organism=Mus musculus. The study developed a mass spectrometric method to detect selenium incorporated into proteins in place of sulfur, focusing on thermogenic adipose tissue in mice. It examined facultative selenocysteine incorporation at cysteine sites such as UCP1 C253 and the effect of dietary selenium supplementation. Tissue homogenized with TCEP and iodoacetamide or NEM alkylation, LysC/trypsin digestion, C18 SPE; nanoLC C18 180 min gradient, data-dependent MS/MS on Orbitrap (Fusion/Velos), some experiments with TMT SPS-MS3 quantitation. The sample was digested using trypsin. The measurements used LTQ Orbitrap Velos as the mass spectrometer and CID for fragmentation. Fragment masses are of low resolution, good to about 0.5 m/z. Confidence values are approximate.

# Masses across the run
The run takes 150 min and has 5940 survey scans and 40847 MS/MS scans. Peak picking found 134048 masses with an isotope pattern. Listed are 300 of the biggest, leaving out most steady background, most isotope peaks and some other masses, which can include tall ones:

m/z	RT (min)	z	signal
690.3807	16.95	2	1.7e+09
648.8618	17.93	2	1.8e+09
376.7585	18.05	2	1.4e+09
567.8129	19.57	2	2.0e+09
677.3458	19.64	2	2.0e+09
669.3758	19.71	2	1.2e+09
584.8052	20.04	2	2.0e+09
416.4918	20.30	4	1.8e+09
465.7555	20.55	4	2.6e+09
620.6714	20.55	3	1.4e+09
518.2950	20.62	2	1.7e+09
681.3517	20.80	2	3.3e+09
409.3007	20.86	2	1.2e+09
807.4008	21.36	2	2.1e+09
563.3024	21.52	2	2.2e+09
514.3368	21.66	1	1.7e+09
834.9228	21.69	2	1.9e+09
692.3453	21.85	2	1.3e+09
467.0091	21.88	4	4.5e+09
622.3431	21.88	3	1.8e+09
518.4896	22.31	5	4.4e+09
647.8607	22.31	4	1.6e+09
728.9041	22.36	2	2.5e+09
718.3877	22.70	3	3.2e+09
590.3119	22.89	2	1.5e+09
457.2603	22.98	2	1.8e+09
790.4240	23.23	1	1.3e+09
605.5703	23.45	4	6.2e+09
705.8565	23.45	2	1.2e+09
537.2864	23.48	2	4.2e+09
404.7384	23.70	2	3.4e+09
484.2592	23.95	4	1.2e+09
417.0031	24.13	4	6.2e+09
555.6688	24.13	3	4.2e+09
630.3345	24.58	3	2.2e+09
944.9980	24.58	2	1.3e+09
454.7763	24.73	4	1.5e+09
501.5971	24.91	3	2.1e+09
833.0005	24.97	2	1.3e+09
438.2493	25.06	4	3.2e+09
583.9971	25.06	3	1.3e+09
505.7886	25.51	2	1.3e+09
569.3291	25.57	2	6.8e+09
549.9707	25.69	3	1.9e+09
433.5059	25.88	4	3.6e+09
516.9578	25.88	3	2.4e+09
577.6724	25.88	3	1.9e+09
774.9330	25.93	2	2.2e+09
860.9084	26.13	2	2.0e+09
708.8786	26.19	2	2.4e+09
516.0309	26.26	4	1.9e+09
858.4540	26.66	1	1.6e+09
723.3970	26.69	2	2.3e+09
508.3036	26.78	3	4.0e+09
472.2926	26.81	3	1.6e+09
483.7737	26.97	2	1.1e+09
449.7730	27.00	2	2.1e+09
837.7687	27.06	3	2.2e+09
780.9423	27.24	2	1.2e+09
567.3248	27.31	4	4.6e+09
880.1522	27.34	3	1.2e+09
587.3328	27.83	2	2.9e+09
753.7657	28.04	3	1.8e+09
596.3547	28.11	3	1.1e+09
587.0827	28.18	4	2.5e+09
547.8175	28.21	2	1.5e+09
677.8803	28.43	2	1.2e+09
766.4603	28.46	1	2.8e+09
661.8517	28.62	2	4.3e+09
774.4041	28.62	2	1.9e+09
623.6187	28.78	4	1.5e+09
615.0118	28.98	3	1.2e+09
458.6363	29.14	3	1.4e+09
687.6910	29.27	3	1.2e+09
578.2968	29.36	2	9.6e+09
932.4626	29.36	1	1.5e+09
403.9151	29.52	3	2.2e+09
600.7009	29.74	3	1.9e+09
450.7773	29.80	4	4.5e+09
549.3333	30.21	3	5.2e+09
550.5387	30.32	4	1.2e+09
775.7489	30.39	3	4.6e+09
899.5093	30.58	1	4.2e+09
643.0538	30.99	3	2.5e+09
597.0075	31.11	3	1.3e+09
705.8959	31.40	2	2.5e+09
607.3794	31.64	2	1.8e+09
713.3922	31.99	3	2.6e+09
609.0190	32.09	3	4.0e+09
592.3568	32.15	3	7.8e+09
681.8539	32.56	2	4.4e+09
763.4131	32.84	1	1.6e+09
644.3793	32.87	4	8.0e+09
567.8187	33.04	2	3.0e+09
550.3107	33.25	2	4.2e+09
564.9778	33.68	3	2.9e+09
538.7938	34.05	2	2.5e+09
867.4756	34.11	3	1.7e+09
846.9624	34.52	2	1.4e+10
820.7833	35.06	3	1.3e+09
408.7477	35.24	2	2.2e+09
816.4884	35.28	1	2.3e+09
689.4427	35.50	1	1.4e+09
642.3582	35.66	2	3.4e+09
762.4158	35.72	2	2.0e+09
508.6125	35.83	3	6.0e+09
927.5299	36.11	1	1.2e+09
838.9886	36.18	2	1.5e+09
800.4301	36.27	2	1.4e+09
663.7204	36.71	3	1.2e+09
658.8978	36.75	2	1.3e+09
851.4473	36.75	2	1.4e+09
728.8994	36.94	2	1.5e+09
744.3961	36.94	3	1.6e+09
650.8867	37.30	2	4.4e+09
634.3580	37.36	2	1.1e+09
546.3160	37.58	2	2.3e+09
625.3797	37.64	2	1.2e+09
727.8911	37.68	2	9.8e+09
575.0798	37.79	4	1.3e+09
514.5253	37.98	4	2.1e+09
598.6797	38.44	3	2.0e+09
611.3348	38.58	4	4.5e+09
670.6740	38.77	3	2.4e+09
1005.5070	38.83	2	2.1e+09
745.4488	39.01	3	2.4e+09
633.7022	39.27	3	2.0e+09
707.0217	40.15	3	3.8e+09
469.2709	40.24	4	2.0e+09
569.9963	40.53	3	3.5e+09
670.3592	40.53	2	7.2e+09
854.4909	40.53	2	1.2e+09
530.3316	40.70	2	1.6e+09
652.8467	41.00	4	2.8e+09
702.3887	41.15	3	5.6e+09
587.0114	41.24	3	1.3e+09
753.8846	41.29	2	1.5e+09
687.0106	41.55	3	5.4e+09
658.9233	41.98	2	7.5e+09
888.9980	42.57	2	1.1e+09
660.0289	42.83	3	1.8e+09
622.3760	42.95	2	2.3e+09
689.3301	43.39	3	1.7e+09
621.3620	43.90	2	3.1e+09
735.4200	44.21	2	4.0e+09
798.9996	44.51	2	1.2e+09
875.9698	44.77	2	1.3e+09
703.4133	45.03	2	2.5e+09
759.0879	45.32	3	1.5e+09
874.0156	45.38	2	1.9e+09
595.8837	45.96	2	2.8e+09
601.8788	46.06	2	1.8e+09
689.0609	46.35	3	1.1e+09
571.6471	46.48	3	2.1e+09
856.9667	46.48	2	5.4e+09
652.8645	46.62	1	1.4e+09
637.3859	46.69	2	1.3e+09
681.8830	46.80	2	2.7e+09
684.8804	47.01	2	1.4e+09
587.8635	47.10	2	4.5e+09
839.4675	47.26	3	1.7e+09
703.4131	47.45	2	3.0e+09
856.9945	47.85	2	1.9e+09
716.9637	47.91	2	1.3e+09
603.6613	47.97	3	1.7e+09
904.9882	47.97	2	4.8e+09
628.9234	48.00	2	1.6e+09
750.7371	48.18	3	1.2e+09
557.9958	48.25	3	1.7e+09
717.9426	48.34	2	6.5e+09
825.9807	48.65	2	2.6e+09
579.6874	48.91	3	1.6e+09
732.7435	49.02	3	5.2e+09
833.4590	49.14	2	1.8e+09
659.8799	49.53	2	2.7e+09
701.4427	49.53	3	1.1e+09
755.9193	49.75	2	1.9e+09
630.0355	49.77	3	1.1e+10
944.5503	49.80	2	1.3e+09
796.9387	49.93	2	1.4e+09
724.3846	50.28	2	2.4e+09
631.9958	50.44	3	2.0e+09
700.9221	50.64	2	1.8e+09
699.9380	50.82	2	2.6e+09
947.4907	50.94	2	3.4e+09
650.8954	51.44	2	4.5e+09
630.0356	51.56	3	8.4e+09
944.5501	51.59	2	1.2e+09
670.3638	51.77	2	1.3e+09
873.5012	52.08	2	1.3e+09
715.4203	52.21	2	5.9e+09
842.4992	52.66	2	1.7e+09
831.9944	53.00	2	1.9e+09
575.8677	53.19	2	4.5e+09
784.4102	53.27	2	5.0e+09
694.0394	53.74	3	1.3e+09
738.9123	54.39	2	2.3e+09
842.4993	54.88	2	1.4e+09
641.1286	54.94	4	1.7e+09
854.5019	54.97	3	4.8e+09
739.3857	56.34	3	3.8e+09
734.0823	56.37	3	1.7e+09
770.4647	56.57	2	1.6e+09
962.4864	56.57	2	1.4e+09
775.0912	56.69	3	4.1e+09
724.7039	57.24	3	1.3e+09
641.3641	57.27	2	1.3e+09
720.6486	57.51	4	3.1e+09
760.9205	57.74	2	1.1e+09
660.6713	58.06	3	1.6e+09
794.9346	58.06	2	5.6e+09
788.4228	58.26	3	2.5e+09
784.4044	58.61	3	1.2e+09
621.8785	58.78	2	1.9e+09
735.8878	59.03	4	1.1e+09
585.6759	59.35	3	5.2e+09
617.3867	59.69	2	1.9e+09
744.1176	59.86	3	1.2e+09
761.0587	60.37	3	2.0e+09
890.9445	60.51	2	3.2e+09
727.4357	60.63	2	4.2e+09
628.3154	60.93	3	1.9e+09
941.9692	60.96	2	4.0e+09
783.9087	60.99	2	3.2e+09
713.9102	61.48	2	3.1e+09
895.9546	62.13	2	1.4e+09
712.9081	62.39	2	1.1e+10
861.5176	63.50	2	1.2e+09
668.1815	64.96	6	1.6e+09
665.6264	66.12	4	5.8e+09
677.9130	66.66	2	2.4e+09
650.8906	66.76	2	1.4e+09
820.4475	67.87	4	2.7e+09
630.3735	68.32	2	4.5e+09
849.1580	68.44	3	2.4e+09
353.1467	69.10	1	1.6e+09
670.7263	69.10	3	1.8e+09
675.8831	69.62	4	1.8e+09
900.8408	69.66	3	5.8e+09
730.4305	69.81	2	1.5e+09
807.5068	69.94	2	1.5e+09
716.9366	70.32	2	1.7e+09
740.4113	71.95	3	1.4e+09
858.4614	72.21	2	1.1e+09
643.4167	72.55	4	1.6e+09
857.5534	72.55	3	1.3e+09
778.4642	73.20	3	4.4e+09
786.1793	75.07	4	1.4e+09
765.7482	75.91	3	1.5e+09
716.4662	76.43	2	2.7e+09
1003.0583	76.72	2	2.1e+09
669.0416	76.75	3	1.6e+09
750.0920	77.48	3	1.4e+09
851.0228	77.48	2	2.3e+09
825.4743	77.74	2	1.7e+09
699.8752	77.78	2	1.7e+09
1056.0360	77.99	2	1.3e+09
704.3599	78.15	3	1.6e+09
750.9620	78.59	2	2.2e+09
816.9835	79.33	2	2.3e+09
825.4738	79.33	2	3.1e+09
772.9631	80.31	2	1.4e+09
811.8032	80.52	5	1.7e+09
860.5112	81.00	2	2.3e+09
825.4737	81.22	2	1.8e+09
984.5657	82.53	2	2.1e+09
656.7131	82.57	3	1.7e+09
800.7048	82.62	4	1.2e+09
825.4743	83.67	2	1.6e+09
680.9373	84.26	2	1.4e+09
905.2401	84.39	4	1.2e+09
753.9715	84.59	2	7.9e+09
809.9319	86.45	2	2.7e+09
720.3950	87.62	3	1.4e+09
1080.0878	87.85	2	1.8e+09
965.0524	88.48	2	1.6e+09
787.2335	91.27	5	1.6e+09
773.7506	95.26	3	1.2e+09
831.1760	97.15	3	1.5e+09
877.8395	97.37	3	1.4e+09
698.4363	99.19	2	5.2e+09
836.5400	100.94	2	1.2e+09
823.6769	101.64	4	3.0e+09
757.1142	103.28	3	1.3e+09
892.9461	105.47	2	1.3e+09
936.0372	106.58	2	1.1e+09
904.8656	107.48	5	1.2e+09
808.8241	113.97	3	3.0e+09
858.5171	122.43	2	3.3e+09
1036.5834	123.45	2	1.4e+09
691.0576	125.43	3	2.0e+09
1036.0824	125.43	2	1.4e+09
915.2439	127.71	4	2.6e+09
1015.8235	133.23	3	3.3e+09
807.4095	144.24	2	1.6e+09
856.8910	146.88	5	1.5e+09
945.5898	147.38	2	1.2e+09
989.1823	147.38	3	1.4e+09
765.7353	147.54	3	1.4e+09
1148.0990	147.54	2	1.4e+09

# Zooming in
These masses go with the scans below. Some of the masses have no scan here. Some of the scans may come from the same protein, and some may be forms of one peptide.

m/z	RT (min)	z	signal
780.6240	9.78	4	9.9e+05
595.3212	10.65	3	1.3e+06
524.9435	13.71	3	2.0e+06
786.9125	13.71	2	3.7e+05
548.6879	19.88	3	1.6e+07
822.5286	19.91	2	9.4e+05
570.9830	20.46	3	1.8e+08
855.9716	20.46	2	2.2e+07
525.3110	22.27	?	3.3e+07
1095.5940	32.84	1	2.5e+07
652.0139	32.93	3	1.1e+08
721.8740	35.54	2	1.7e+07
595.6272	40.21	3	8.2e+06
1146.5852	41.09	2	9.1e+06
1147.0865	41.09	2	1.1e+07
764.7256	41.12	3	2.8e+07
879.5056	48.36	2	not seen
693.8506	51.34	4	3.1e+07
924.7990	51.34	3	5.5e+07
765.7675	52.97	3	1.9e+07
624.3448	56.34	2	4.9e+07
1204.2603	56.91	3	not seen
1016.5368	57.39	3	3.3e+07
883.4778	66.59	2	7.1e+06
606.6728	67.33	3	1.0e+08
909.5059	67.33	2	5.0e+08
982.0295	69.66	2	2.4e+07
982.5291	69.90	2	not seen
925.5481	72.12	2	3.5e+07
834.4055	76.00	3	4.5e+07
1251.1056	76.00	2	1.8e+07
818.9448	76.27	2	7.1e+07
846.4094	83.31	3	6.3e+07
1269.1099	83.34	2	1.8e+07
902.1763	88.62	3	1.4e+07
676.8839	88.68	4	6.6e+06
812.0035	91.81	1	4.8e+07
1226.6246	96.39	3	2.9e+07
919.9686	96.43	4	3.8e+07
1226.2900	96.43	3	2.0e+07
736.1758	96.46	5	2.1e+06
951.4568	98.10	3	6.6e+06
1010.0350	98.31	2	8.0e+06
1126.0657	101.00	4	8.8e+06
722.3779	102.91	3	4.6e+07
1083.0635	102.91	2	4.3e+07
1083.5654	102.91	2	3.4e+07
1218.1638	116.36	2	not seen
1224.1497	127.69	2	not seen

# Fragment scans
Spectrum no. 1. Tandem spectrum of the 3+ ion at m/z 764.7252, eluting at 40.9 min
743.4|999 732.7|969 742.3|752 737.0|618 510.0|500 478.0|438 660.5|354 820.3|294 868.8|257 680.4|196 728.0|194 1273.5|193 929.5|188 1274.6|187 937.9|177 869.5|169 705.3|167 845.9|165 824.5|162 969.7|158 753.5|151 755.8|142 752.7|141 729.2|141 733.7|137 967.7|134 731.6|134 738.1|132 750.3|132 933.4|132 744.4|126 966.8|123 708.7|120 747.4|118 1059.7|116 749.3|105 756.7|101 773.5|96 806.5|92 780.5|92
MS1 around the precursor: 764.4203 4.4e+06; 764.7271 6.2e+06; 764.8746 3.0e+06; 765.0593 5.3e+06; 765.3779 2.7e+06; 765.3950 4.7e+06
Possible sequences:
1. [TMT6plex]-TQEELVTSNQLSSDLNER [highly likely, 90%]
Protein: Golgin subfamily A member 1 (Golga1, Q9CW79)
Interpreted peaks: {"680.4": "b10++", "728.0": "b11-H2O++", "737.0": "b11++", "780.5": "b12++", "820.3": "y7", "929.5": "b6", "933.4": "y8", "937.9": "b15++", "1059.7": "b17++"}

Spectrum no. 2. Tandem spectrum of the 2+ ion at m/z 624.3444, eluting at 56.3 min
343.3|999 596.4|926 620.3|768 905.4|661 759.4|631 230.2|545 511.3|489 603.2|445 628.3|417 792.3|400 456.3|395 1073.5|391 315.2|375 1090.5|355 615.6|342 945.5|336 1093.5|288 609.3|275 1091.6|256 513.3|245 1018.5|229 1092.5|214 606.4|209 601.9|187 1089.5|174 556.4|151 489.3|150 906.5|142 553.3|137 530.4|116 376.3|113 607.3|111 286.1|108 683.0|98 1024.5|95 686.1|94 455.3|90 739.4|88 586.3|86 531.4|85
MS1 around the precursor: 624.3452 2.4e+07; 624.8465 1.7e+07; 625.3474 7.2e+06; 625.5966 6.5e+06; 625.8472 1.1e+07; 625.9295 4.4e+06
Possible sequences:
1. [TMT6plex]-LLGDMWQR [almost certain, 99%]
Protein: Activating signal cointegrator 1 complex subunit 2 (Ascc2, Q91WR3)
Interpreted peaks: {"286.1": "y2-NH3", "315.2": "a1", "343.3": "b1", "456.3": "b2", "489.3": "y3", "513.3": "b3", "615.6": "prec-H2O++", "620.3": "y4", "628.3": "b4", "759.4": "b5", "792.3": "y6", "905.4": "y7", "906.5": "y7 iso1", "945.5": "b6", "1073.5": "b7"}

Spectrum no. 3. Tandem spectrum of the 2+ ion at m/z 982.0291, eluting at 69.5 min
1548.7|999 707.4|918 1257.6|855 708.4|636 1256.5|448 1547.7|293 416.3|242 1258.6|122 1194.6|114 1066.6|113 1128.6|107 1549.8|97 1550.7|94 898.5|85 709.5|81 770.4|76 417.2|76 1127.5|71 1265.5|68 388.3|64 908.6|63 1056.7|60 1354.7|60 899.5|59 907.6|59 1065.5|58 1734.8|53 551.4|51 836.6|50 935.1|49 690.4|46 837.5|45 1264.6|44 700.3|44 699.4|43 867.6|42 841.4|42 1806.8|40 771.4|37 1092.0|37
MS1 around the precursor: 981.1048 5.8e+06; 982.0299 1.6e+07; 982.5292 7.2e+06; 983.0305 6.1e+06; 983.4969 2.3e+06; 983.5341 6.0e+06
Possible sequences:
1. [TMT6plex]-WPWAQSAAEPPPAGLR [almost certain, 99%]
Protein: Vesicle transport protein SFT2C (Sft2d3, Q9CSV6)
Interpreted peaks: {"388.3": "a1", "416.3": "y4 or b1", "690.4": "y7-NH3", "699.4": "b3", "707.4": "y7", "770.4": "b4", "771.4": "b4 iso1", "836.6": "y8", "898.5": "b5", "899.5": "b5 iso1", "907.6": "y9", "1056.7": "b7", "1065.5": "y11", "1127.5": "b8", "1256.5": "b9", "1264.6": "y13", "1547.7": "y15 or b12"}

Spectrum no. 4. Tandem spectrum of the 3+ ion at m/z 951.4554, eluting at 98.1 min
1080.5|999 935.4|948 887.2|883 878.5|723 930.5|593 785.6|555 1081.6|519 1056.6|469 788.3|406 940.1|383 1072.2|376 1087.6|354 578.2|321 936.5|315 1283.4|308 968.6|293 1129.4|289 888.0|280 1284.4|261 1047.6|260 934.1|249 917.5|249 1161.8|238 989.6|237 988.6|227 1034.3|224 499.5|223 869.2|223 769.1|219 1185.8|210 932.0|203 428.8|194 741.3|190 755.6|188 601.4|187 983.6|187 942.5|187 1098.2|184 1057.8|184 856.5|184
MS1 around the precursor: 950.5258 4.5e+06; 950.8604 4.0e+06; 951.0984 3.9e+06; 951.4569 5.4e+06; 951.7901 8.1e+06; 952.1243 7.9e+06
Possible sequences:
1. [TMT6plex]-GVIPSSFYPTQYC[Nethylmaleimide]LNSYSDNSR [highly likely, 90%]
Protein: Trafficking protein particle complex 8 (Trappc8, A0A286YCX6)
Interpreted peaks: {"499.5": "b3", "578.2": "y5", "741.3": "y6", "785.6": "b12++", "788.3": "y12++", "887.2": "y14++", "917.5": "b7", "942.5": "y8", "968.6": "y15++", "1047.6": "b16-H2O++", "1056.6": "b16++", "1080.5": "b8", "1081.6": "b8 iso1", "1129.4": "y18++ or b17-H2O++", "1283.4": "y10", "1284.4": "y10 iso1"}

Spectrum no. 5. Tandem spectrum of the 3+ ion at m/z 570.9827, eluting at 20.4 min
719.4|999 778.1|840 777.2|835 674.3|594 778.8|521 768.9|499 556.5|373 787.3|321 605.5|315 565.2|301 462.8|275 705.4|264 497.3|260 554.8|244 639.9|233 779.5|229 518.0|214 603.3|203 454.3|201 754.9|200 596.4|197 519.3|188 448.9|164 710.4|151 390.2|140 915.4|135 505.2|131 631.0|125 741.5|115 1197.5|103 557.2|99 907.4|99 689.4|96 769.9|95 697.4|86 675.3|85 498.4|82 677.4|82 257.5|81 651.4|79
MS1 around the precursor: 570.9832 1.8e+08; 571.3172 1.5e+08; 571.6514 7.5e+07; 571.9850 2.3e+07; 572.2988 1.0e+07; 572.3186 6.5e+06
Possible sequences:
1. [TMT6plex]-QRPGQQIATC[Nethylmaleimide]VR [almost certain, 99%]
Protein: Cold shock domain-containing protein E1 (Csde1, Q91W50)
Interpreted peaks: {"454.3": "b6-NH3++ or b6-H2O++", "462.8": "b6++", "497.3": "b2-NH3", "498.4": "b2-NH3 iso1", "554.8": "b8++", "565.2": "prec-H2O+++", "596.4": "b9-H2O++", "603.3": "y4", "605.5": "b9++", "651.4": "b4-NH3", "674.3": "y5", "675.3": "y5 iso1", "677.4": "y11++", "710.4": "b10-H2O++", "719.4": "b10++", "768.9": "b11++", "779.5": "b5-NH3", "787.3": "y6", "915.4": "y7", "1197.5": "y10"}

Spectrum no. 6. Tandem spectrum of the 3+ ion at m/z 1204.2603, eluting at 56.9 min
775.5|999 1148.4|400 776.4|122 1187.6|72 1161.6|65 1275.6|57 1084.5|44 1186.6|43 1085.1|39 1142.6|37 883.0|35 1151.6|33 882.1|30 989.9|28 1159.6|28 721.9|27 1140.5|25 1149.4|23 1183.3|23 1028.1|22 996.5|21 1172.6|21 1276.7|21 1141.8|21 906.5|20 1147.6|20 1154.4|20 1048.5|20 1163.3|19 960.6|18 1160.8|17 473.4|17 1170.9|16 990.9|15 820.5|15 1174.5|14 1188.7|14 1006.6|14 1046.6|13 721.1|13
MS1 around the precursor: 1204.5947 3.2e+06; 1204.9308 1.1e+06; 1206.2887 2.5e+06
Possible sequences: no confident match

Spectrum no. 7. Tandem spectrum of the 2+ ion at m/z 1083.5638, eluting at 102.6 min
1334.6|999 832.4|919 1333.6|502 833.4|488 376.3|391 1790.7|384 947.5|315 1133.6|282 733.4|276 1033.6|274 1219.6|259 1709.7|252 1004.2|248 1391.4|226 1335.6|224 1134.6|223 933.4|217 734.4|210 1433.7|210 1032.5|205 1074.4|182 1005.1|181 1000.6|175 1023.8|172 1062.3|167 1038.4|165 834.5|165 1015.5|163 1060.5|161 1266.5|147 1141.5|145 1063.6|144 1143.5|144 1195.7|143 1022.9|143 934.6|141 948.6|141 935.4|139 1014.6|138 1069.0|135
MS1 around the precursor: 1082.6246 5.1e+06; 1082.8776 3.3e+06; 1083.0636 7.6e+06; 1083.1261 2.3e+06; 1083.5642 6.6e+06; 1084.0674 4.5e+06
Possible sequences:
1. [TMT6plex]-N[Deamidated]IC[Nethylmaleimide]FTVWDVGGQDK[TMT6plex] [highly likely, 90%]
Protein: ADP-ribosylation factor 4 (Arf4, P61750) (or a close relative)
Interpreted peaks: {"376.3": "y1", "733.4": "y5", "832.4": "y6", "947.5": "y7", "948.6": "y7 iso1", "1015.5": "b6-H2O", "1033.6": "b6", "1074.4": "prec-H2O++", "1133.6": "y8", "1134.6": "y8 iso1", "1219.6": "b7", "1333.6": "y10", "1334.6": "b8", "1335.6": "b8 iso1", "1433.7": "b9", "1790.7": "b13"}

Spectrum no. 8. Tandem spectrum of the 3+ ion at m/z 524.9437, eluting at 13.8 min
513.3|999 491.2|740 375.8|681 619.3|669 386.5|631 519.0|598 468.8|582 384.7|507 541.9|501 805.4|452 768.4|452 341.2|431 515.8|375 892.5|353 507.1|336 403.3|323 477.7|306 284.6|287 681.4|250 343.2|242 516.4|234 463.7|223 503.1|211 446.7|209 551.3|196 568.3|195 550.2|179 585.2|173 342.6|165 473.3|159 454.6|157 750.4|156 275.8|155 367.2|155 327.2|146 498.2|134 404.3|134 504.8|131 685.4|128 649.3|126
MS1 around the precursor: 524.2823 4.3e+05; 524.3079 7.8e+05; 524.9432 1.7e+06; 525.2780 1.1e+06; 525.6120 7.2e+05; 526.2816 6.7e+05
Possible sequences:
1. [TMT6plex]-HSNLSWQSQTR [almost certain, 99%]
Protein: Kinase D-interacting substrate of 220 kDa (Kidins220, E9Q9B7)
Interpreted peaks: {"284.6": "b3++", "341.2": "b4++", "367.2": "b1", "375.8": "b5-H2O++", "384.7": "b5++", "403.3": "y6++", "446.7": "y7++", "473.3": "y4-H2O", "477.7": "b6++", "491.2": "y4", "519.0": "prec-H2O+++", "541.9": "b7++", "550.2": "b3-H2O", "551.3": "b3-NH3 or y9-H2O++", "568.3": "b3", "585.2": "b8++", "619.3": "y5", "649.3": "b9++", "681.4": "b4", "750.4": "b5-H2O", "768.4": "b5", "805.4": "y6", "892.5": "y7"}

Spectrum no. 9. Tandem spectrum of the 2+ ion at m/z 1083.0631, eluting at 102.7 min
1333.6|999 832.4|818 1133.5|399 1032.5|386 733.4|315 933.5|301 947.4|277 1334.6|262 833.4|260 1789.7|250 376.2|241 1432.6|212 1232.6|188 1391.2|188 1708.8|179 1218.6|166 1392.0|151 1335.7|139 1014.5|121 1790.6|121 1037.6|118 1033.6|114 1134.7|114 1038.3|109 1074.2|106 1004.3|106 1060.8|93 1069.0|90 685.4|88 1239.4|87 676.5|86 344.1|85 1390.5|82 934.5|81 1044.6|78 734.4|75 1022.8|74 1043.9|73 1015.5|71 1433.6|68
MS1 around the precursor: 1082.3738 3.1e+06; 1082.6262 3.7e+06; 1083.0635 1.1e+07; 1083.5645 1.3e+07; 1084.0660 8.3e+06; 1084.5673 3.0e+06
Against scan 7, the neutral mass is about 1.00 Da lighter. Recurring here: scan 7's y1, y5, y6, y7 and y8.
Possible sequences:
1. [TMT6plex]-NIC[Nethylmaleimide]FTVWDVGGQDK[TMT6plex] [almost certain, 99%]
Protein: ADP-ribosylation factor 4 (Arf4, P61750) (or a close relative)
Interpreted peaks: {"344.1": "b1", "376.2": "y1", "676.5": "y4", "685.4": "b3", "733.4": "y5", "734.4": "y5 iso1", "832.4": "y6", "833.4": "y6 iso1", "933.5": "b5", "934.5": "b5 iso1", "947.4": "y7", "1014.5": "b6-H2O", "1032.5": "b6", "1033.6": "b6 iso1", "1074.2": "prec-H2O++", "1133.5": "y8", "1218.6": "b7", "1232.6": "y9", "1333.6": "y10 or b8", "1432.6": "b9", "1433.6": "b9 iso1", "1708.8": "y12", "1789.7": "b13", "1790.6": "b13 iso1"}

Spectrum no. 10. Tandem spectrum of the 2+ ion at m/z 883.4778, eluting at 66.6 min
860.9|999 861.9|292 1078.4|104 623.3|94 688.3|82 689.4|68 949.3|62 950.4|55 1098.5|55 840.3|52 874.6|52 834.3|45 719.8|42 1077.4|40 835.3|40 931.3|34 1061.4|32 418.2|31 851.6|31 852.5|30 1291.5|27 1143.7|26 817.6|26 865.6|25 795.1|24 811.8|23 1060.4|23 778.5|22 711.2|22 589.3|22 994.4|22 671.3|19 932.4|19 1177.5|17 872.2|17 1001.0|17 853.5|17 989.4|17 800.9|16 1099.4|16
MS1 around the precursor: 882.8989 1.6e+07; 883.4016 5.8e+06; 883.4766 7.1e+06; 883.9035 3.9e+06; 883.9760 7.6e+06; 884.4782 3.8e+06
Possible sequences: no confident match

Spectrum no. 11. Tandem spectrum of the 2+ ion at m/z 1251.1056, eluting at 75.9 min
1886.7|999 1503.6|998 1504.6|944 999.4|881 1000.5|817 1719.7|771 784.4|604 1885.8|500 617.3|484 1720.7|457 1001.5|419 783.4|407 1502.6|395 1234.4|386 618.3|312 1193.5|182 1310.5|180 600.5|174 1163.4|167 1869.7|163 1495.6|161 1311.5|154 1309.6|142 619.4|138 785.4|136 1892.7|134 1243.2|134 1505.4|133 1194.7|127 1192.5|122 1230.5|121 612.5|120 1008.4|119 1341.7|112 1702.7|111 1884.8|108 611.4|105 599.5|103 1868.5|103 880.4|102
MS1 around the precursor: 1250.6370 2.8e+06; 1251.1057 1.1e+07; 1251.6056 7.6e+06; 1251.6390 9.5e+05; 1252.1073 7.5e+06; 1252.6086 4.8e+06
Possible sequences:
1. [TMT6plex]-GPLNGDTDYFGQQFDQLSNR [highly likely, 90%]
Protein: Disabled homolog 2 (Dab2, P98078)
Interpreted peaks: {"611.4": "b4", "617.3": "y5", "783.4": "b6", "999.4": "b8", "1192.5": "y10", "1309.6": "b10", "1502.6": "y12", "1884.8": "b15"}

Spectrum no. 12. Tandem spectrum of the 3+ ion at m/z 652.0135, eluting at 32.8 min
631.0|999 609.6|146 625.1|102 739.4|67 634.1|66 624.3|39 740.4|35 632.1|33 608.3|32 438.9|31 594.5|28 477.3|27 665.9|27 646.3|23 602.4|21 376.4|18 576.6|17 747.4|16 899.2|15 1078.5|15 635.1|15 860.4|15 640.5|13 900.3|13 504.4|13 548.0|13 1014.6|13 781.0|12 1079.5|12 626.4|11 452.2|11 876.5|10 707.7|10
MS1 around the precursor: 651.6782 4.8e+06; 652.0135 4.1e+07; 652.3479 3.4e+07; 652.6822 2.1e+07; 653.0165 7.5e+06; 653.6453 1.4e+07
Possible sequences:
1. [TMT6plex]-M[Oxidation]QELLM[Oxidation]AHDFTK[TMT6plex] [almost certain, 99%]
Protein: EH domain-containing protein 2 (Ehd2, Q8BH64)
Interpreted peaks: {"438.9": "y5++", "477.3": "y2", "608.3": "b8++", "624.3": "y3", "646.3": "prec-H2O+++", "665.9": "b9++", "739.4": "y4", "740.4": "y4 iso1", "1078.5": "b7", "1079.5": "b7 iso1"}

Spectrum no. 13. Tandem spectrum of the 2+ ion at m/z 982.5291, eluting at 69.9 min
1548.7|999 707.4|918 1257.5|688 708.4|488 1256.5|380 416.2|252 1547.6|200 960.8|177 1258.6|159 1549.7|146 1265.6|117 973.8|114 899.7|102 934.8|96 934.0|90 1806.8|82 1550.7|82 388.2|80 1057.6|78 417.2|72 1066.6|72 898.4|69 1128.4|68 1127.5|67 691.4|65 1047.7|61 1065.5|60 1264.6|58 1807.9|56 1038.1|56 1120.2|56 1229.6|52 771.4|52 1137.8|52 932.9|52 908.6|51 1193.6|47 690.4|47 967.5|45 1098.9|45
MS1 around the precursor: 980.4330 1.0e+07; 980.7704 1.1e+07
Possible sequences:
1. [TMT6plex]-WPWAQSAAEPPPAGLR isolated at M+1 [highly likely, 90%]
Protein: Vesicle transport protein SFT2C (Sft2d3, Q9CSV6)
Interpreted peaks: {"388.2": "a1", "416.2": "b1 or y4", "690.4": "y7-NH3", "707.4": "y7", "708.4": "y7 iso1", "898.4": "b5", "967.5": "b6-H2O", "973.8": "prec-NH3++", "1065.5": "y11", "1127.5": "b8", "1193.6": "y12", "1256.5": "b9", "1264.6": "y13", "1547.6": "y15 or b12"}

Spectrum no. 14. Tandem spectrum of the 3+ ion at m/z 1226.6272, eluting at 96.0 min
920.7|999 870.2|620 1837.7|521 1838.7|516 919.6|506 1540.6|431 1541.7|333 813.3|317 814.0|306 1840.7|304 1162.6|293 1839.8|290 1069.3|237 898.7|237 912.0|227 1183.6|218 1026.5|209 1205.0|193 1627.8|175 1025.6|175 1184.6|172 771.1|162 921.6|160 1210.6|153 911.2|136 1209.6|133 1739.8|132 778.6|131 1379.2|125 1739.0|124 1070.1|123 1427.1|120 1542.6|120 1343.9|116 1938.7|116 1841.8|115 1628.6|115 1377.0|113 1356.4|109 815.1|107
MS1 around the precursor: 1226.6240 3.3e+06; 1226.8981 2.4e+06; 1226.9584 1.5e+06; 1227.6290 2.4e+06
Possible sequences:
1. [TMT6plex]-RPEFFTFGGNTAALTPLSPSTSENC[Nethylmaleimide]SAYK[TMT6plex] isolated at M+1 [highly likely, 90%]
Protein: Trafficking protein particle complex 8 (Trappc8, A0A286YCX6)
Interpreted peaks: {"771.1": "y11++", "813.3": "b13++", "870.2": "b14++", "919.6": "y14++", "920.7": "b15++", "1025.6": "b17++", "1026.5": "y16++", "1069.3": "b18++", "1183.6": "a8", "1205.0": "y20++", "1356.4": "y9", "1377.0": "b24++ or y24-H2O++", "1540.6": "y11", "1541.7": "y11 iso1", "1627.8": "y12", "1628.6": "y12 iso1", "1739.0": "b14", "1739.8": "b14 iso1", "1837.7": "y14", "1838.7": "y14 iso1", "1938.7": "y15"}

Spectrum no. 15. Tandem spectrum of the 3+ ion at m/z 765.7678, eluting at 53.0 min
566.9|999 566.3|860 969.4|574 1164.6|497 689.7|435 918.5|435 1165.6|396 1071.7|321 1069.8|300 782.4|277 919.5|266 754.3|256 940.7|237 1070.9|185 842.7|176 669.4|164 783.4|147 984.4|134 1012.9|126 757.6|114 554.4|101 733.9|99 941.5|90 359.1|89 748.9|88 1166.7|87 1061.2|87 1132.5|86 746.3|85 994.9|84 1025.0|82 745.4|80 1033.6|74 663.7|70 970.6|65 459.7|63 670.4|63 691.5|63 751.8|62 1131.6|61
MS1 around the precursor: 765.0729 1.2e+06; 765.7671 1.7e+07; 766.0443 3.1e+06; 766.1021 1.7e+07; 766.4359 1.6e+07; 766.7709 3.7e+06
Possible sequences:
1. [TMT6plex]-EGPVGLPGIDGRPGPIGPAGPR [almost certain, 99%]
Protein: Collagen alpha-2(I) chain (Col1a2, Q01149)
Interpreted peaks: {"359.1": "b1", "459.7": "y10++", "554.4": "y6", "566.3": "y12++", "669.4": "b5", "670.4": "b5 iso1", "689.7": "b12++", "757.6": "y16++ or b14-H2O++", "782.4": "b6", "783.4": "b6 iso1", "842.7": "y18++", "918.5": "y10", "919.5": "y10 iso1", "940.7": "y20++", "969.4": "y21++", "984.4": "b19++", "1012.9": "b20++", "1061.2": "b21++", "1131.6": "y12", "1164.6": "b10", "1165.6": "b10 iso1"}

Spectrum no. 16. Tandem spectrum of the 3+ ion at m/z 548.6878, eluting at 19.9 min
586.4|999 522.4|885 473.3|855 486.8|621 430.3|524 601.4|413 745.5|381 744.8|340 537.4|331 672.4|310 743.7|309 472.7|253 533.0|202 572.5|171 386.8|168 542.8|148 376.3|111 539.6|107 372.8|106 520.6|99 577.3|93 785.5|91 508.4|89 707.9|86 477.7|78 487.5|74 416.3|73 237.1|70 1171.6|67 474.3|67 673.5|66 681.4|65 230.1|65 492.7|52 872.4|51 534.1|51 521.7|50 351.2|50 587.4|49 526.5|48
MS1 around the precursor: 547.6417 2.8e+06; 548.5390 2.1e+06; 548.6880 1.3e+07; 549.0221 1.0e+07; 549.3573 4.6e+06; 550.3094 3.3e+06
Possible sequences:
1. [TMT6plex]-K[TMT6plex]NASLAGAPK[TMT6plex] [almost certain, 99%]
Protein: [Pyruvate dehydrogenase (acetyl-transferring)] kinase isozyme 2, mitochondrial (Pdk2, Q9JK42)
Interpreted peaks: {"237.1": "y2++", "351.2": "b2++", "376.3": "y1", "386.8": "b3++", "430.3": "b4++", "472.7": "y8++", "473.3": "y2", "474.3": "y2 iso1", "486.8": "b5++", "520.6": "y9-H2O++", "522.4": "b6++", "526.5": "y3-H2O", "542.8": "prec-H2O+++", "577.3": "b8-H2O++", "586.4": "b8++", "601.4": "y4", "672.4": "y5", "785.5": "y6", "872.4": "y7"}

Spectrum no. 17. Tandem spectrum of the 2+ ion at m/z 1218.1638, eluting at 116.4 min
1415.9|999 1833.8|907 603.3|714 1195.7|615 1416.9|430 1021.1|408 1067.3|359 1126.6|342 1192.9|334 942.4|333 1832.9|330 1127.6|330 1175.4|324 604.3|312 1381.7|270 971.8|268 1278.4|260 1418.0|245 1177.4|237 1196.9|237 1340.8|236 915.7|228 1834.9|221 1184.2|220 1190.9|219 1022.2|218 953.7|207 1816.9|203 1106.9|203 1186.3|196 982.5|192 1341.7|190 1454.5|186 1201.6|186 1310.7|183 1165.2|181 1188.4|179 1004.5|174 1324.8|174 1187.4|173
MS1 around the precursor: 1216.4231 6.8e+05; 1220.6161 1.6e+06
Possible sequences:
1. [TMT6plex]-EEDPLELANTLYNNTIK[TMT6plex] [highly likely, 90%]
Protein: Deoxyribonuclease TATDN1 (Tatdn1, Q6P8M1)
Interpreted peaks: {"603.3": "b3", "604.3": "b3 iso1", "942.4": "b6", "1126.6": "b8", "1195.7": "y8", "1196.9": "y8 iso1", "1832.9": "y14"}

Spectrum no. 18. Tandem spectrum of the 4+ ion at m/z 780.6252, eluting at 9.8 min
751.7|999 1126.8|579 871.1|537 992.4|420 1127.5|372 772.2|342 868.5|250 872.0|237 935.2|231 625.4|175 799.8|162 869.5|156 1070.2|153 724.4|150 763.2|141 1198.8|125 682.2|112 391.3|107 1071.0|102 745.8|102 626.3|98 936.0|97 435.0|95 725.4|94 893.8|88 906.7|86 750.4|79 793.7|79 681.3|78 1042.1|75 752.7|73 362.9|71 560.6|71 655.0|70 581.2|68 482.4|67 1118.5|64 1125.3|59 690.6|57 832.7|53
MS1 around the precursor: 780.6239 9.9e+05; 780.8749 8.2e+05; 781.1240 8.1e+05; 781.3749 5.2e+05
Possible sequences:
1. [TMT6plex]-GPP[Oxidation]GAVGSP[Oxidation]GVNGAP[Oxidation]GEAGRDGNP[Oxidation]GSDGPP[Oxidation]GR [less likely, 30%]
Protein: Collagen alpha-2(I) chain (Col1a2, Q01149), if the peptide is right
Interpreted peaks: {"362.9": "b6++", "391.3": "b7++", "435.0": "b8++", "581.2": "y18+++", "625.4": "b5", "724.4": "b6", "751.7": "y24+++", "832.7": "y27+++", "868.5": "b8", "869.5": "b8 iso1", "871.1": "y18++", "906.7": "y19++", "935.2": "y20++", "1070.2": "y23++", "1125.3": "b23++", "1126.8": "y24++", "1198.8": "y26++"}

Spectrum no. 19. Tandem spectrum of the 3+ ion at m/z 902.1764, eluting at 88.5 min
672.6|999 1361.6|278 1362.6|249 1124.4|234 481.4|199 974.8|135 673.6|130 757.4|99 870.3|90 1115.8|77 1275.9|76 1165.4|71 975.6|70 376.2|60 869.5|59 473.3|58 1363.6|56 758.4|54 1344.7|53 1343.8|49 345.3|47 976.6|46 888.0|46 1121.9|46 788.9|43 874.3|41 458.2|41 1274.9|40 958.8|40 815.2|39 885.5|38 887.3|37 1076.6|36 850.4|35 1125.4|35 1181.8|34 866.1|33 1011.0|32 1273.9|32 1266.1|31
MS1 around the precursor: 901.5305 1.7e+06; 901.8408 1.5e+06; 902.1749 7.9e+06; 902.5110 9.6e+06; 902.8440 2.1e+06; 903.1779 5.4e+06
Possible sequences:
1. [TMT6plex]-DIPSDAFTGLDPLGDK[TMT6plex]EVK[TMT6plex] [almost certain, 99%]
Protein: Disabled homolog 2 (Dab2, P98078)
Interpreted peaks: {"345.3": "b1", "376.2": "y1", "458.2": "b2", "481.4": "y4++", "672.6": "y8++ or b11-H2O++", "757.4": "b5", "758.4": "b5 iso1", "974.8": "y14++", "975.6": "b7", "976.6": "b7 iso1", "1124.4": "y17++", "1165.4": "b18++", "1343.8": "y8", "1361.6": "b11", "1362.6": "b11 iso1"}

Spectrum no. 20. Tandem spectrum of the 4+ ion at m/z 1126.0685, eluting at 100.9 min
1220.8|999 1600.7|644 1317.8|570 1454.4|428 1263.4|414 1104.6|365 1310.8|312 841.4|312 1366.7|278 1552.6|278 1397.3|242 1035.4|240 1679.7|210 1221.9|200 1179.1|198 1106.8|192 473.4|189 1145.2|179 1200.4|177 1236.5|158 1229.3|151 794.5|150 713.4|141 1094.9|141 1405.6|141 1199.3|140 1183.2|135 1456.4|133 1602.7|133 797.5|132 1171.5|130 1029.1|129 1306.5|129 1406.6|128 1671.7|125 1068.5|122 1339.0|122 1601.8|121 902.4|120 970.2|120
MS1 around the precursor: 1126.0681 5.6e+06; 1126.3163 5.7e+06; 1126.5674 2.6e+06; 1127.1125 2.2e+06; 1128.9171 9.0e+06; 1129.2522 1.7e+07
Possible sequences:
1. [TMT6plex]-HNDVVPTMAQGVLEYK[TMT6plex]DTYGDDPVSNQNIQYFLDR isolated at M+1 [highly likely, 90%]
Protein: [Pyruvate dehydrogenase (acetyl-transferring)] kinase isozyme 2, mitochondrial (Pdk2, Q9JK42)
Interpreted peaks: {"713.4": "y5", "794.5": "b5", "797.5": "y13++", "841.4": "y6", "970.2": "b22+++", "1035.4": "b24+++ or y24-H2O+++", "1068.5": "y8", "1145.2": "b27+++", "1179.1": "b17++", "1183.2": "b28+++", "1229.3": "b18++", "1236.5": "y30+++", "1263.4": "b30+++", "1310.8": "y10 or b19++", "1317.8": "b31+++", "1366.7": "b32+++", "1454.4": "b22++"}

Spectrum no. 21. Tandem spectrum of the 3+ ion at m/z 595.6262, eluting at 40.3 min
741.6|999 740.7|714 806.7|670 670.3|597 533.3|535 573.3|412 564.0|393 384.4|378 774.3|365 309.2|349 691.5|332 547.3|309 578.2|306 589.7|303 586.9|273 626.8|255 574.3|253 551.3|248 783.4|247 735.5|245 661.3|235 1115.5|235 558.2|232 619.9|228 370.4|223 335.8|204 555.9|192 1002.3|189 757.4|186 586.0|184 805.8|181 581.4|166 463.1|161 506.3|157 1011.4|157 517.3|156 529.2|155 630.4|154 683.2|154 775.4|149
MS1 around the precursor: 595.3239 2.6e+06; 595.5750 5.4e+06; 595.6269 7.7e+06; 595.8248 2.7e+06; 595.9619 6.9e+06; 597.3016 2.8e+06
Possible sequences:
1. [TMT6plex]-DSN[Deamidated]NLC[Nethylmaleimide]LHFNPR [highly likely, 95%]
Protein: Galectin-1 (Lgals1, P16045)
Interpreted peaks: {"335.8": "y5++", "506.3": "y7++", "529.2": "b3-H2O", "533.3": "y4", "547.3": "b3", "558.2": "b7++", "589.7": "prec-H2O+++", "619.9": "y9++", "626.8": "b8++", "661.3": "b4", "670.3": "y5", "691.5": "b9-H2O++", "757.4": "b10++ or b5-NH3", "774.3": "b5", "775.4": "b5 iso1", "783.4": "y6", "805.8": "b11++", "1002.3": "b6", "1011.4": "y7", "1115.5": "b7"}

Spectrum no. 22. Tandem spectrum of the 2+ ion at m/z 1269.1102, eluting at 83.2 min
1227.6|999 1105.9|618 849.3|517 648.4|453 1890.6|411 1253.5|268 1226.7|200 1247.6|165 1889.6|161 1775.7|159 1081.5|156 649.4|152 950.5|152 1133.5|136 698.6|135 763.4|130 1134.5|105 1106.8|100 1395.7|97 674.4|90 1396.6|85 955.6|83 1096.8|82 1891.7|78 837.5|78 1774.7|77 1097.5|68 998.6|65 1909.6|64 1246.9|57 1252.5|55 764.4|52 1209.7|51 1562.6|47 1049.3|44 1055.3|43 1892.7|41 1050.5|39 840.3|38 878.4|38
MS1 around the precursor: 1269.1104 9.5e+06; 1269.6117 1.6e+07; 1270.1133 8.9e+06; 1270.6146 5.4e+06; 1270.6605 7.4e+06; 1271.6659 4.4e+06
Possible sequences:
1. [Acetyl]-AVDTLSPDWDFDRVDDGSQK[TMT6plex] [almost certain, 99%]
Protein: WASH complex subunit 4 (Washc4, Q3UMB9)
Interpreted peaks: {"648.4": "y4", "649.4": "y4 iso1", "698.6": "y10++", "763.4": "y5", "764.4": "y5 iso1", "849.3": "y12++", "878.4": "y6", "998.6": "y15++", "1055.3": "y16++", "1081.5": "b19++", "1096.8": "y17-H2O++", "1105.9": "y17++", "1133.5": "y8", "1134.5": "y8 iso1", "1395.7": "y10", "1396.6": "y10 iso1", "1774.7": "b15"}

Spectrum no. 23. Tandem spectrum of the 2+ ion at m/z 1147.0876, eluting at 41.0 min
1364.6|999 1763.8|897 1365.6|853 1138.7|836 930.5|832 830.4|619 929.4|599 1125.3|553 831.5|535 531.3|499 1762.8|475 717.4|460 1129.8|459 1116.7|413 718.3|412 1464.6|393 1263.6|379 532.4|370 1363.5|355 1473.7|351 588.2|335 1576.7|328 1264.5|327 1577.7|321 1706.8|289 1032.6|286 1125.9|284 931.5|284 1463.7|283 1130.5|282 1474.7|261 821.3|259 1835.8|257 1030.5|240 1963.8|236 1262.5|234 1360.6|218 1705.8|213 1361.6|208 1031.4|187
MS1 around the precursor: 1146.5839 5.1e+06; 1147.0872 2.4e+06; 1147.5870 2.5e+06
Possible sequences:
1. [TMT6plex]-TQEELVTSN[Deamidated]QLSSDLNER [about even, 45%]
2. [TMT6plex]-TQEELVTSNQ[Deamidated]LSSDLNER [about even, 45%]
Protein: Golgin subfamily A member 1 (Golga1, Q9CW79)
Interpreted peaks (best match): {"531.3": "y4 or y9++", "588.2": "b3", "717.4": "b4", "830.4": "b5", "929.4": "b6", "1030.5": "b7", "1031.4": "b7 iso1", "1263.6": "y11", "1264.5": "y11 iso1", "1360.6": "b10", "1361.6": "b10 iso1", "1364.6": "y12", "1365.6": "y12 iso1", "1463.7": "y13", "1473.7": "b11", "1474.7": "b11 iso1", "1576.7": "y14", "1577.7": "y14 iso1", "1705.8": "y15", "1762.8": "b14"}

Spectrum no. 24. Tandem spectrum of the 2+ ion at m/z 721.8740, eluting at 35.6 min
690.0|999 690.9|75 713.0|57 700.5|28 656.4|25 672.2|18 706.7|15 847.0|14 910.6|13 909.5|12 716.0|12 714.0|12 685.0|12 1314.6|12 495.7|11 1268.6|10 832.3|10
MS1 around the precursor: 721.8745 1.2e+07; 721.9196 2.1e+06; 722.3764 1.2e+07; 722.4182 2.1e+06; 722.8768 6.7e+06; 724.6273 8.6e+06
Possible sequences:
1. [TMT6plex]-EM[Oxidation]ATQLAFMR [about even, 50%]
2. [TMT6plex]-EMATQLAFM[Oxidation]R [less likely, 10%]
Localization is not certain.
Protein: Collagen alpha-2(I) chain (Col1a2, Q01149), if the peptide is right
Interpreted peaks (best match): {"713.0": "prec-H2O++", "1268.6": "b9"}

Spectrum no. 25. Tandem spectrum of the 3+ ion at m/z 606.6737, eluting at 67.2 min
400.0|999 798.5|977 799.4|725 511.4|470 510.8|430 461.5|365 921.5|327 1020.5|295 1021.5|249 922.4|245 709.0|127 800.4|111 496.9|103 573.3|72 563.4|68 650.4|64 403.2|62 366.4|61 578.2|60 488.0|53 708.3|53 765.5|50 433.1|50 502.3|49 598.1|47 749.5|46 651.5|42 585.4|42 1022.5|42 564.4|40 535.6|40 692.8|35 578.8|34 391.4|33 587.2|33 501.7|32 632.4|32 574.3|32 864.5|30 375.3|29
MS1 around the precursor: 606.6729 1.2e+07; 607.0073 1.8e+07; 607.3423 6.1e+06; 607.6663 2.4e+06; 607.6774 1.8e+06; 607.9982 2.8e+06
Possible sequences:
1. [TMT6plex]-AYVSVDGVPQGILDR [almost certain, 99%]
Protein: Beta-galactosidase (Glb1, P23780)
Interpreted peaks: {"400.0": "y7++", "403.2": "y3", "461.5": "b7++", "510.8": "b8++", "563.4": "b3", "573.3": "y5", "574.3": "y5 iso1", "632.4": "b4-H2O", "650.4": "b4", "749.5": "b5", "798.5": "y7", "864.5": "b6", "921.5": "b7", "922.4": "b7 iso1", "1020.5": "b8"}

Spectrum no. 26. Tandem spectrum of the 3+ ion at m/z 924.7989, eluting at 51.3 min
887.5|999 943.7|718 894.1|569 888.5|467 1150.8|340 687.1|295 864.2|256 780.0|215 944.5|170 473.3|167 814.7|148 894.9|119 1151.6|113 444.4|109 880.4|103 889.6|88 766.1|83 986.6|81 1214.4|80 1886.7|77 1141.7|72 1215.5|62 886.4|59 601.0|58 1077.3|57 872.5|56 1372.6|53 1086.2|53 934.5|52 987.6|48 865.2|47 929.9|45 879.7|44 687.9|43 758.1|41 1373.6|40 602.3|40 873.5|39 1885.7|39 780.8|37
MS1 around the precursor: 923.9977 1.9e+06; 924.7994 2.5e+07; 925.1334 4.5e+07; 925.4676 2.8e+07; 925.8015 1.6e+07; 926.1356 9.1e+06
Possible sequences:
1. [TMT6plex]-HYQTIQEAGDWC[Nethylmaleimide]VPSTEPK[TMT6plex] [almost certain, 99%]
Protein: [Pyruvate dehydrogenase (acetyl-transferring)] kinase isozyme 2, mitochondrial (Pdk2, Q9JK42)
Interpreted peaks: {"444.4": "y6++", "473.3": "y2", "601.0": "b8++", "602.3": "y3", "687.1": "b10++", "780.0": "b11++", "872.5": "b5", "873.5": "b5 iso1", "887.5": "y6", "888.5": "y6 iso1", "894.1": "b12++", "934.5": "b13-H2O++", "943.7": "b13++", "986.6": "y7", "987.6": "y7 iso1", "1086.2": "b16++", "1141.7": "b17-H2O++", "1150.8": "b17++", "1214.4": "y8", "1215.5": "y8 iso1", "1372.6": "b10", "1373.6": "b10 iso1", "1885.7": "b13"}

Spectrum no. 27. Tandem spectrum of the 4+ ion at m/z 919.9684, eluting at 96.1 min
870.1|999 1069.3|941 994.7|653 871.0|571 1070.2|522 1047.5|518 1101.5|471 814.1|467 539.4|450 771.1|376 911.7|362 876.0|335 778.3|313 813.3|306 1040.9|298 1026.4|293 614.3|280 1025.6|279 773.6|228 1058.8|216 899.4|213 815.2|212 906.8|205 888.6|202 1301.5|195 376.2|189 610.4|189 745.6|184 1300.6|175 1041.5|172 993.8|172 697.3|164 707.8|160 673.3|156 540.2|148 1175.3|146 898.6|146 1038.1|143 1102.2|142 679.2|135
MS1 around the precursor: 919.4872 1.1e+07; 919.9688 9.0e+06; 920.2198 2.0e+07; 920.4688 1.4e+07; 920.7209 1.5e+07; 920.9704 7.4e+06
Possible sequences:
1. [TMT6plex]-RPEFFTFGGNTAALTPLSPSTSENC[Nethylmaleimide]SAYK[TMT6plex] [highly likely, 90%]
Protein: Trafficking protein particle complex 8 (Trappc8, A0A286YCX6)
Interpreted peaks: {"376.2": "y1", "539.4": "y2", "540.2": "y2 iso1", "610.4": "y3", "697.3": "y4", "771.1": "y11++", "778.3": "b12++", "813.3": "b13++", "870.1": "b14++", "888.6": "b5-H2O", "911.7": "b15-H2O++", "1025.6": "b17++", "1026.4": "y16++", "1069.3": "b18++"}

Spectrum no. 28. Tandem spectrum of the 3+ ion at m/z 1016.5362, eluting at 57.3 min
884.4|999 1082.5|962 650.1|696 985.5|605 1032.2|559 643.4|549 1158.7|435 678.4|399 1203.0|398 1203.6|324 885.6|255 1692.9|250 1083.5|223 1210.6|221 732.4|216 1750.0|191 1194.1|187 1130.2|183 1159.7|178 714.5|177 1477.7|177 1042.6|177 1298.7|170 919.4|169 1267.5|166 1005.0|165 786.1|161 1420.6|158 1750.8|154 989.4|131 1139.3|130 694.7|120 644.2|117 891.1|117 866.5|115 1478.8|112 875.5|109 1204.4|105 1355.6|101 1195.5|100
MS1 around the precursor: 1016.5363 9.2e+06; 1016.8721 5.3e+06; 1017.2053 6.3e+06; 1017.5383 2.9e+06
Possible sequences:
1. [TMT6plex]-GSDGSVGPVGPAGPIGSAGPP[Oxidation]GFP[Oxidation]GAP[Oxidation]GPK[TMT6plex] [less likely, 35%]
Protein: Collagen alpha-2(I) chain (Col1a2, Q01149), if the peptide is right
Interpreted peaks: {"643.4": "y4", "644.2": "y4 iso1", "650.1": "y11++", "678.4": "y12++", "714.5": "y5", "732.4": "b6", "786.1": "y15++", "866.5": "y7-H2O or b19-H2O++", "875.5": "b19++", "884.4": "y7", "885.6": "y7 iso1", "891.1": "y17++", "919.4": "y18++", "985.5": "b9", "1032.2": "y21++", "1042.6": "b10", "1082.5": "b23++", "1130.2": "y23++ or b24-H2O++", "1139.3": "b24++", "1158.7": "y24++", "1194.1": "b26-H2O++", "1203.0": "b26++", "1210.6": "b12", "1298.7": "y11", "1355.6": "y12", "1477.7": "b15", "1478.8": "b15 iso1", "1692.9": "b18", "1750.0": "b19"}

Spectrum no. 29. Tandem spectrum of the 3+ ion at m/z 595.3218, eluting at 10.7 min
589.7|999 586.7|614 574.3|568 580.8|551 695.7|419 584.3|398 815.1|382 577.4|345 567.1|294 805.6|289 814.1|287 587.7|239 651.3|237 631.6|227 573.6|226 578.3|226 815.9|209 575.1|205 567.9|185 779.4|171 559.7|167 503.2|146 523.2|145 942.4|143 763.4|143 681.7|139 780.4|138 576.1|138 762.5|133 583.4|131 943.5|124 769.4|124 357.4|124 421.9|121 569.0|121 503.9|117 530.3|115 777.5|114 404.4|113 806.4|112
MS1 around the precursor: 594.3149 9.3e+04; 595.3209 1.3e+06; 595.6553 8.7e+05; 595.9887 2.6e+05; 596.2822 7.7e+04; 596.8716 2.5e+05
Possible sequences:
1. [TMT6plex]-RINQTYQQQYGR [almost certain, 99%]
Protein: Annexin A4 (Anxa4, P97429)
Interpreted peaks: {"421.9": "b5++", "503.2": "b6++", "523.2": "y4", "577.4": "y9-H2O++", "586.7": "y9++", "589.7": "prec-H2O+++", "631.6": "b8++", "651.3": "y5", "695.7": "b9++", "779.4": "y6", "805.6": "b11++", "942.4": "y7"}

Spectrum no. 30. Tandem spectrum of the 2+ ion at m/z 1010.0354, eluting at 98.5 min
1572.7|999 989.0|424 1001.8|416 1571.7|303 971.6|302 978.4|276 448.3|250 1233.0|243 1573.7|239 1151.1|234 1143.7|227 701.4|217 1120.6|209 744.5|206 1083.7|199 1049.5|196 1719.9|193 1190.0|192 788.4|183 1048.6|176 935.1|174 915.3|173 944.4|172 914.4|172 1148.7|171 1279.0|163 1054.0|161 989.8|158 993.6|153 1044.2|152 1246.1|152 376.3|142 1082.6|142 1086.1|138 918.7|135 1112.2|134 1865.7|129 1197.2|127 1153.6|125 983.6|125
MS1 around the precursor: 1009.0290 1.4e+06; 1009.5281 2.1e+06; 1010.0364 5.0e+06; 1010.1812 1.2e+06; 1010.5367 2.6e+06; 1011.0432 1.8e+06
Possible sequences:
1. [TMT6plex]-AFPANGALFLAYEYSR [highly likely, 90%]
Protein: Mitochondrial ornithine transporter 1 (Slc25a15, Q9WVD5)
Interpreted peaks: {"448.3": "b2", "788.4": "y6", "971.6": "b8", "1048.6": "y8", "1143.7": "y9-H2O", "1571.7": "y14"}

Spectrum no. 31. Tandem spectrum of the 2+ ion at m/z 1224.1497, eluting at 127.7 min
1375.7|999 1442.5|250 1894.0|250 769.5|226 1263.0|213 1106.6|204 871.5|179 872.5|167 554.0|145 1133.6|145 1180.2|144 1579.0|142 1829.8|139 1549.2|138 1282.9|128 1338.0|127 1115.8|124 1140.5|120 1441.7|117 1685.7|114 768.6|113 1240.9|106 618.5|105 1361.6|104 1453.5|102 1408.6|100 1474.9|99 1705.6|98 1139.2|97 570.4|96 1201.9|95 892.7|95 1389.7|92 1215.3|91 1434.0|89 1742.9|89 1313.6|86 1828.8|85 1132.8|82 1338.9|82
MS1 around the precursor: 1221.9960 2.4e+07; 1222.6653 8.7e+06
Possible sequences:
1. [TMT6plex]-QFLSGELEVELTPQ[Deamidated]GTLAER [about even, 55%]
2. [TMT6plex]-QFLSGELEVELTPQGTLAER isolated at M+1 [less likely, 10%]
Protein: Succinyl-CoA:3-ketoacid coenzyme A transferase 1, mitochondrial (Oxct1, Q9D0K2), if the peptide is right
Interpreted peaks (best match): {"618.5": "b3", "1133.6": "b8", "1361.6": "b10", "1474.9": "b11", "1685.7": "y15", "1742.9": "y16", "1829.8": "y17"}

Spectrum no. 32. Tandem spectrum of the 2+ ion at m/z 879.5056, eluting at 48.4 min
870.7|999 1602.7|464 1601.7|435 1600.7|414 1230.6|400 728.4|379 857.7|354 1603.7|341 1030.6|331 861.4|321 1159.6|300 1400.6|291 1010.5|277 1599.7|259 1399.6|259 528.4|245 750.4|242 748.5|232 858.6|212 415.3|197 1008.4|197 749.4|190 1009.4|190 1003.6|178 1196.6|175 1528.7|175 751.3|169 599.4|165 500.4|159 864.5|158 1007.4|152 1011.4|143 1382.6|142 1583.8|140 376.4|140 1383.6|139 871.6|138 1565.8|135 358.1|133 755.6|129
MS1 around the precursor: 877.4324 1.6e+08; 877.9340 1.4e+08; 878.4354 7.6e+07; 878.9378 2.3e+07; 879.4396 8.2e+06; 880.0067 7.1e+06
Possible sequences:
1. [TMT6plex]-QGLAETSSPVAISLR [almost certain, 99%]
Protein: Pericentriolar material 1 protein (Pcm1, Q9R0L6)
Interpreted peaks: {"358.1": "b1", "415.3": "b2", "500.4": "a3", "528.4": "b3", "599.4": "b4", "728.4": "b5", "755.6": "y7", "870.7": "prec-H2O++", "1003.6": "b8", "1030.6": "y10", "1159.6": "y11", "1230.6": "y12", "1382.6": "y14-H2O", "1383.6": "y14-H2O iso1", "1400.6": "y14", "1565.8": "b14-H2O", "1583.8": "b14"}

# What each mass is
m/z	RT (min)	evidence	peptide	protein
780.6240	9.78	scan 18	[TMT6plex]-GPP[Oxidation]GAVGSP[Oxidation]GVNGAP[Oxidation]GEAGRDGNP[Oxidation]GSDGPP[Oxidation]GR (only a guess)	Col1a2, if the peptide is right
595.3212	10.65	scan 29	[TMT6plex]-RINQTYQQQYGR	Anxa4
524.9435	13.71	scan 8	[TMT6plex]-HSNLSWQSQTR	Kidins220
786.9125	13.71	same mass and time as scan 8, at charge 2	[TMT6plex]-HSNLSWQSQTR	Kidins220
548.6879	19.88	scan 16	[TMT6plex]-K[TMT6plex]NASLAGAPK[TMT6plex]	Pdk2
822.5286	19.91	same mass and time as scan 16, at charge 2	[TMT6plex]-K[TMT6plex]NASLAGAPK[TMT6plex]	Pdk2
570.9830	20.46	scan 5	[TMT6plex]-QRPGQQIATC[Nethylmaleimide]VR	Csde1
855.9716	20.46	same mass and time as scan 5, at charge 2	[TMT6plex]-QRPGQQIATC[Nethylmaleimide]VR	Csde1
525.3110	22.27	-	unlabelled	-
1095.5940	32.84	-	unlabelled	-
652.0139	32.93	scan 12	[TMT6plex]-M[Oxidation]QELLM[Oxidation]AHDFTK[TMT6plex]	Ehd2
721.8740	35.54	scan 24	[TMT6plex]-EM[Oxidation]ATQLAFMR (only a guess)	Col1a2, if the peptide is right
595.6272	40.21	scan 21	[TMT6plex]-DSN[Deamidated]NLC[Nethylmaleimide]LHFNPR	Lgals1
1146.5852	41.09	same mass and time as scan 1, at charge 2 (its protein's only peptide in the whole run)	[TMT6plex]-TQEELVTSNQLSSDLNER	Golga1 (rests on one peptide)
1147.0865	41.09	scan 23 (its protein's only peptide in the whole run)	[TMT6plex]-TQEELVTSN[Deamidated]QLSSDLNER (uncertain)	Golga1 (rests on one peptide)
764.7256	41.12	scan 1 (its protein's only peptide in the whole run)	[TMT6plex]-TQEELVTSNQLSSDLNER	Golga1 (rests on one peptide)
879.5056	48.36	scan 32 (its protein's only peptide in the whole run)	[TMT6plex]-QGLAETSSPVAISLR	Pcm1 (rests on one peptide)
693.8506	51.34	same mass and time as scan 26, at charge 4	[TMT6plex]-HYQTIQEAGDWC[Nethylmaleimide]VPSTEPK[TMT6plex]	Pdk2
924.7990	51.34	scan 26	[TMT6plex]-HYQTIQEAGDWC[Nethylmaleimide]VPSTEPK[TMT6plex]	Pdk2
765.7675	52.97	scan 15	[TMT6plex]-EGPVGLPGIDGRPGPIGPAGPR	Col1a2
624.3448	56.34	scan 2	[TMT6plex]-LLGDMWQR	Ascc2
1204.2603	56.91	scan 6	unlabelled	-
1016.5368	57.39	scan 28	[TMT6plex]-GSDGSVGPVGPAGPIGSAGPP[Oxidation]GFP[Oxidation]GAP[Oxidation]GPK[TMT6plex] (only a guess)	Col1a2, if the peptide is right
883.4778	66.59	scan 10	unlabelled	-
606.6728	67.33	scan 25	[TMT6plex]-AYVSVDGVPQGILDR	Glb1
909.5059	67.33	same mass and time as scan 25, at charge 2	[TMT6plex]-AYVSVDGVPQGILDR	Glb1
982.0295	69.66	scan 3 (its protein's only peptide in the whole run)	[TMT6plex]-WPWAQSAAEPPPAGLR	Sft2d3 (rests on one peptide)
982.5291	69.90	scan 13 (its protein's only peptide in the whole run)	[TMT6plex]-WPWAQSAAEPPPAGLR isolated at M+1	Sft2d3 (rests on one peptide)
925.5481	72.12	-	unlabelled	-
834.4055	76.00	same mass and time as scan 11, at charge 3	[TMT6plex]-GPLNGDTDYFGQQFDQLSNR	Dab2
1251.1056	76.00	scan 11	[TMT6plex]-GPLNGDTDYFGQQFDQLSNR	Dab2
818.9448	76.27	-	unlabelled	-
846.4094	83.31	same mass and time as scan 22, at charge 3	[Acetyl]-AVDTLSPDWDFDRVDDGSQK[TMT6plex]	Washc4
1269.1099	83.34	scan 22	[Acetyl]-AVDTLSPDWDFDRVDDGSQK[TMT6plex]	Washc4
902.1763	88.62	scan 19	[TMT6plex]-DIPSDAFTGLDPLGDK[TMT6plex]EVK[TMT6plex]	Dab2
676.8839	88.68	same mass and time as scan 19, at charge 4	[TMT6plex]-DIPSDAFTGLDPLGDK[TMT6plex]EVK[TMT6plex]	Dab2
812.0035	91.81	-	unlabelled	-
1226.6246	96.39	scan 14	[TMT6plex]-RPEFFTFGGNTAALTPLSPSTSENC[Nethylmaleimide]SAYK[TMT6plex] isolated at M+1	Trappc8
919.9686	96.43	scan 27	[TMT6plex]-RPEFFTFGGNTAALTPLSPSTSENC[Nethylmaleimide]SAYK[TMT6plex]	Trappc8
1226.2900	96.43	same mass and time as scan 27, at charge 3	[TMT6plex]-RPEFFTFGGNTAALTPLSPSTSENC[Nethylmaleimide]SAYK[TMT6plex]	Trappc8
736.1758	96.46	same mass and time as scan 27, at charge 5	[TMT6plex]-RPEFFTFGGNTAALTPLSPSTSENC[Nethylmaleimide]SAYK[TMT6plex]	Trappc8
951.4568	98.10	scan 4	[TMT6plex]-GVIPSSFYPTQYC[Nethylmaleimide]LNSYSDNSR	Trappc8
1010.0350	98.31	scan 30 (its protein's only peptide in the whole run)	[TMT6plex]-AFPANGALFLAYEYSR	Slc25a15 (rests on one peptide)
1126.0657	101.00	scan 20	[TMT6plex]-HNDVVPTMAQGVLEYK[TMT6plex]DTYGDDPVSNQNIQYFLDR isolated at M+1	Pdk2
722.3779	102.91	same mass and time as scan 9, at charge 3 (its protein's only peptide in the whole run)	[TMT6plex]-NIC[Nethylmaleimide]FTVWDVGGQDK[TMT6plex]	Arf4 (or a close relative) (rests on one peptide)
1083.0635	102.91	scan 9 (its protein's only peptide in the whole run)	[TMT6plex]-NIC[Nethylmaleimide]FTVWDVGGQDK[TMT6plex]	Arf4 (or a close relative) (rests on one peptide)
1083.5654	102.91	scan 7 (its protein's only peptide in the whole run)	[TMT6plex]-N[Deamidated]IC[Nethylmaleimide]FTVWDVGGQDK[TMT6plex]	Arf4 (or a close relative) (rests on one peptide)
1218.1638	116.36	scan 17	[TMT6plex]-EEDPLELANTLYNNTIK[TMT6plex]	Tatdn1
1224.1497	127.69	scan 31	[TMT6plex]-QFLSGELEVELTPQ[Deamidated]GTLAER (uncertain)	Oxct1, if the peptide is right

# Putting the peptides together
- Scans 4, 14 and 27: 2 peptides of Trafficking protein particle complex 8 (Trappc8, A0A286YCX6). These scans cover residues 724-745 and 954-982 of its 1437 residues.
- Scans 11 and 19: 2 peptides of Disabled homolog 2 (Dab2, P98078). These scans cover residues 334-353 and 629-647 of its 766 residues.
- Scans 16, 20 and 26: 3 peptides of [Pyruvate dehydrogenase (acetyl-transferring)] kinase isozyme 2, mitochondrial (Pdk2, Q9JK42). These scans cover residues 9-18, 123-157 and 381-399 of its 407 residues.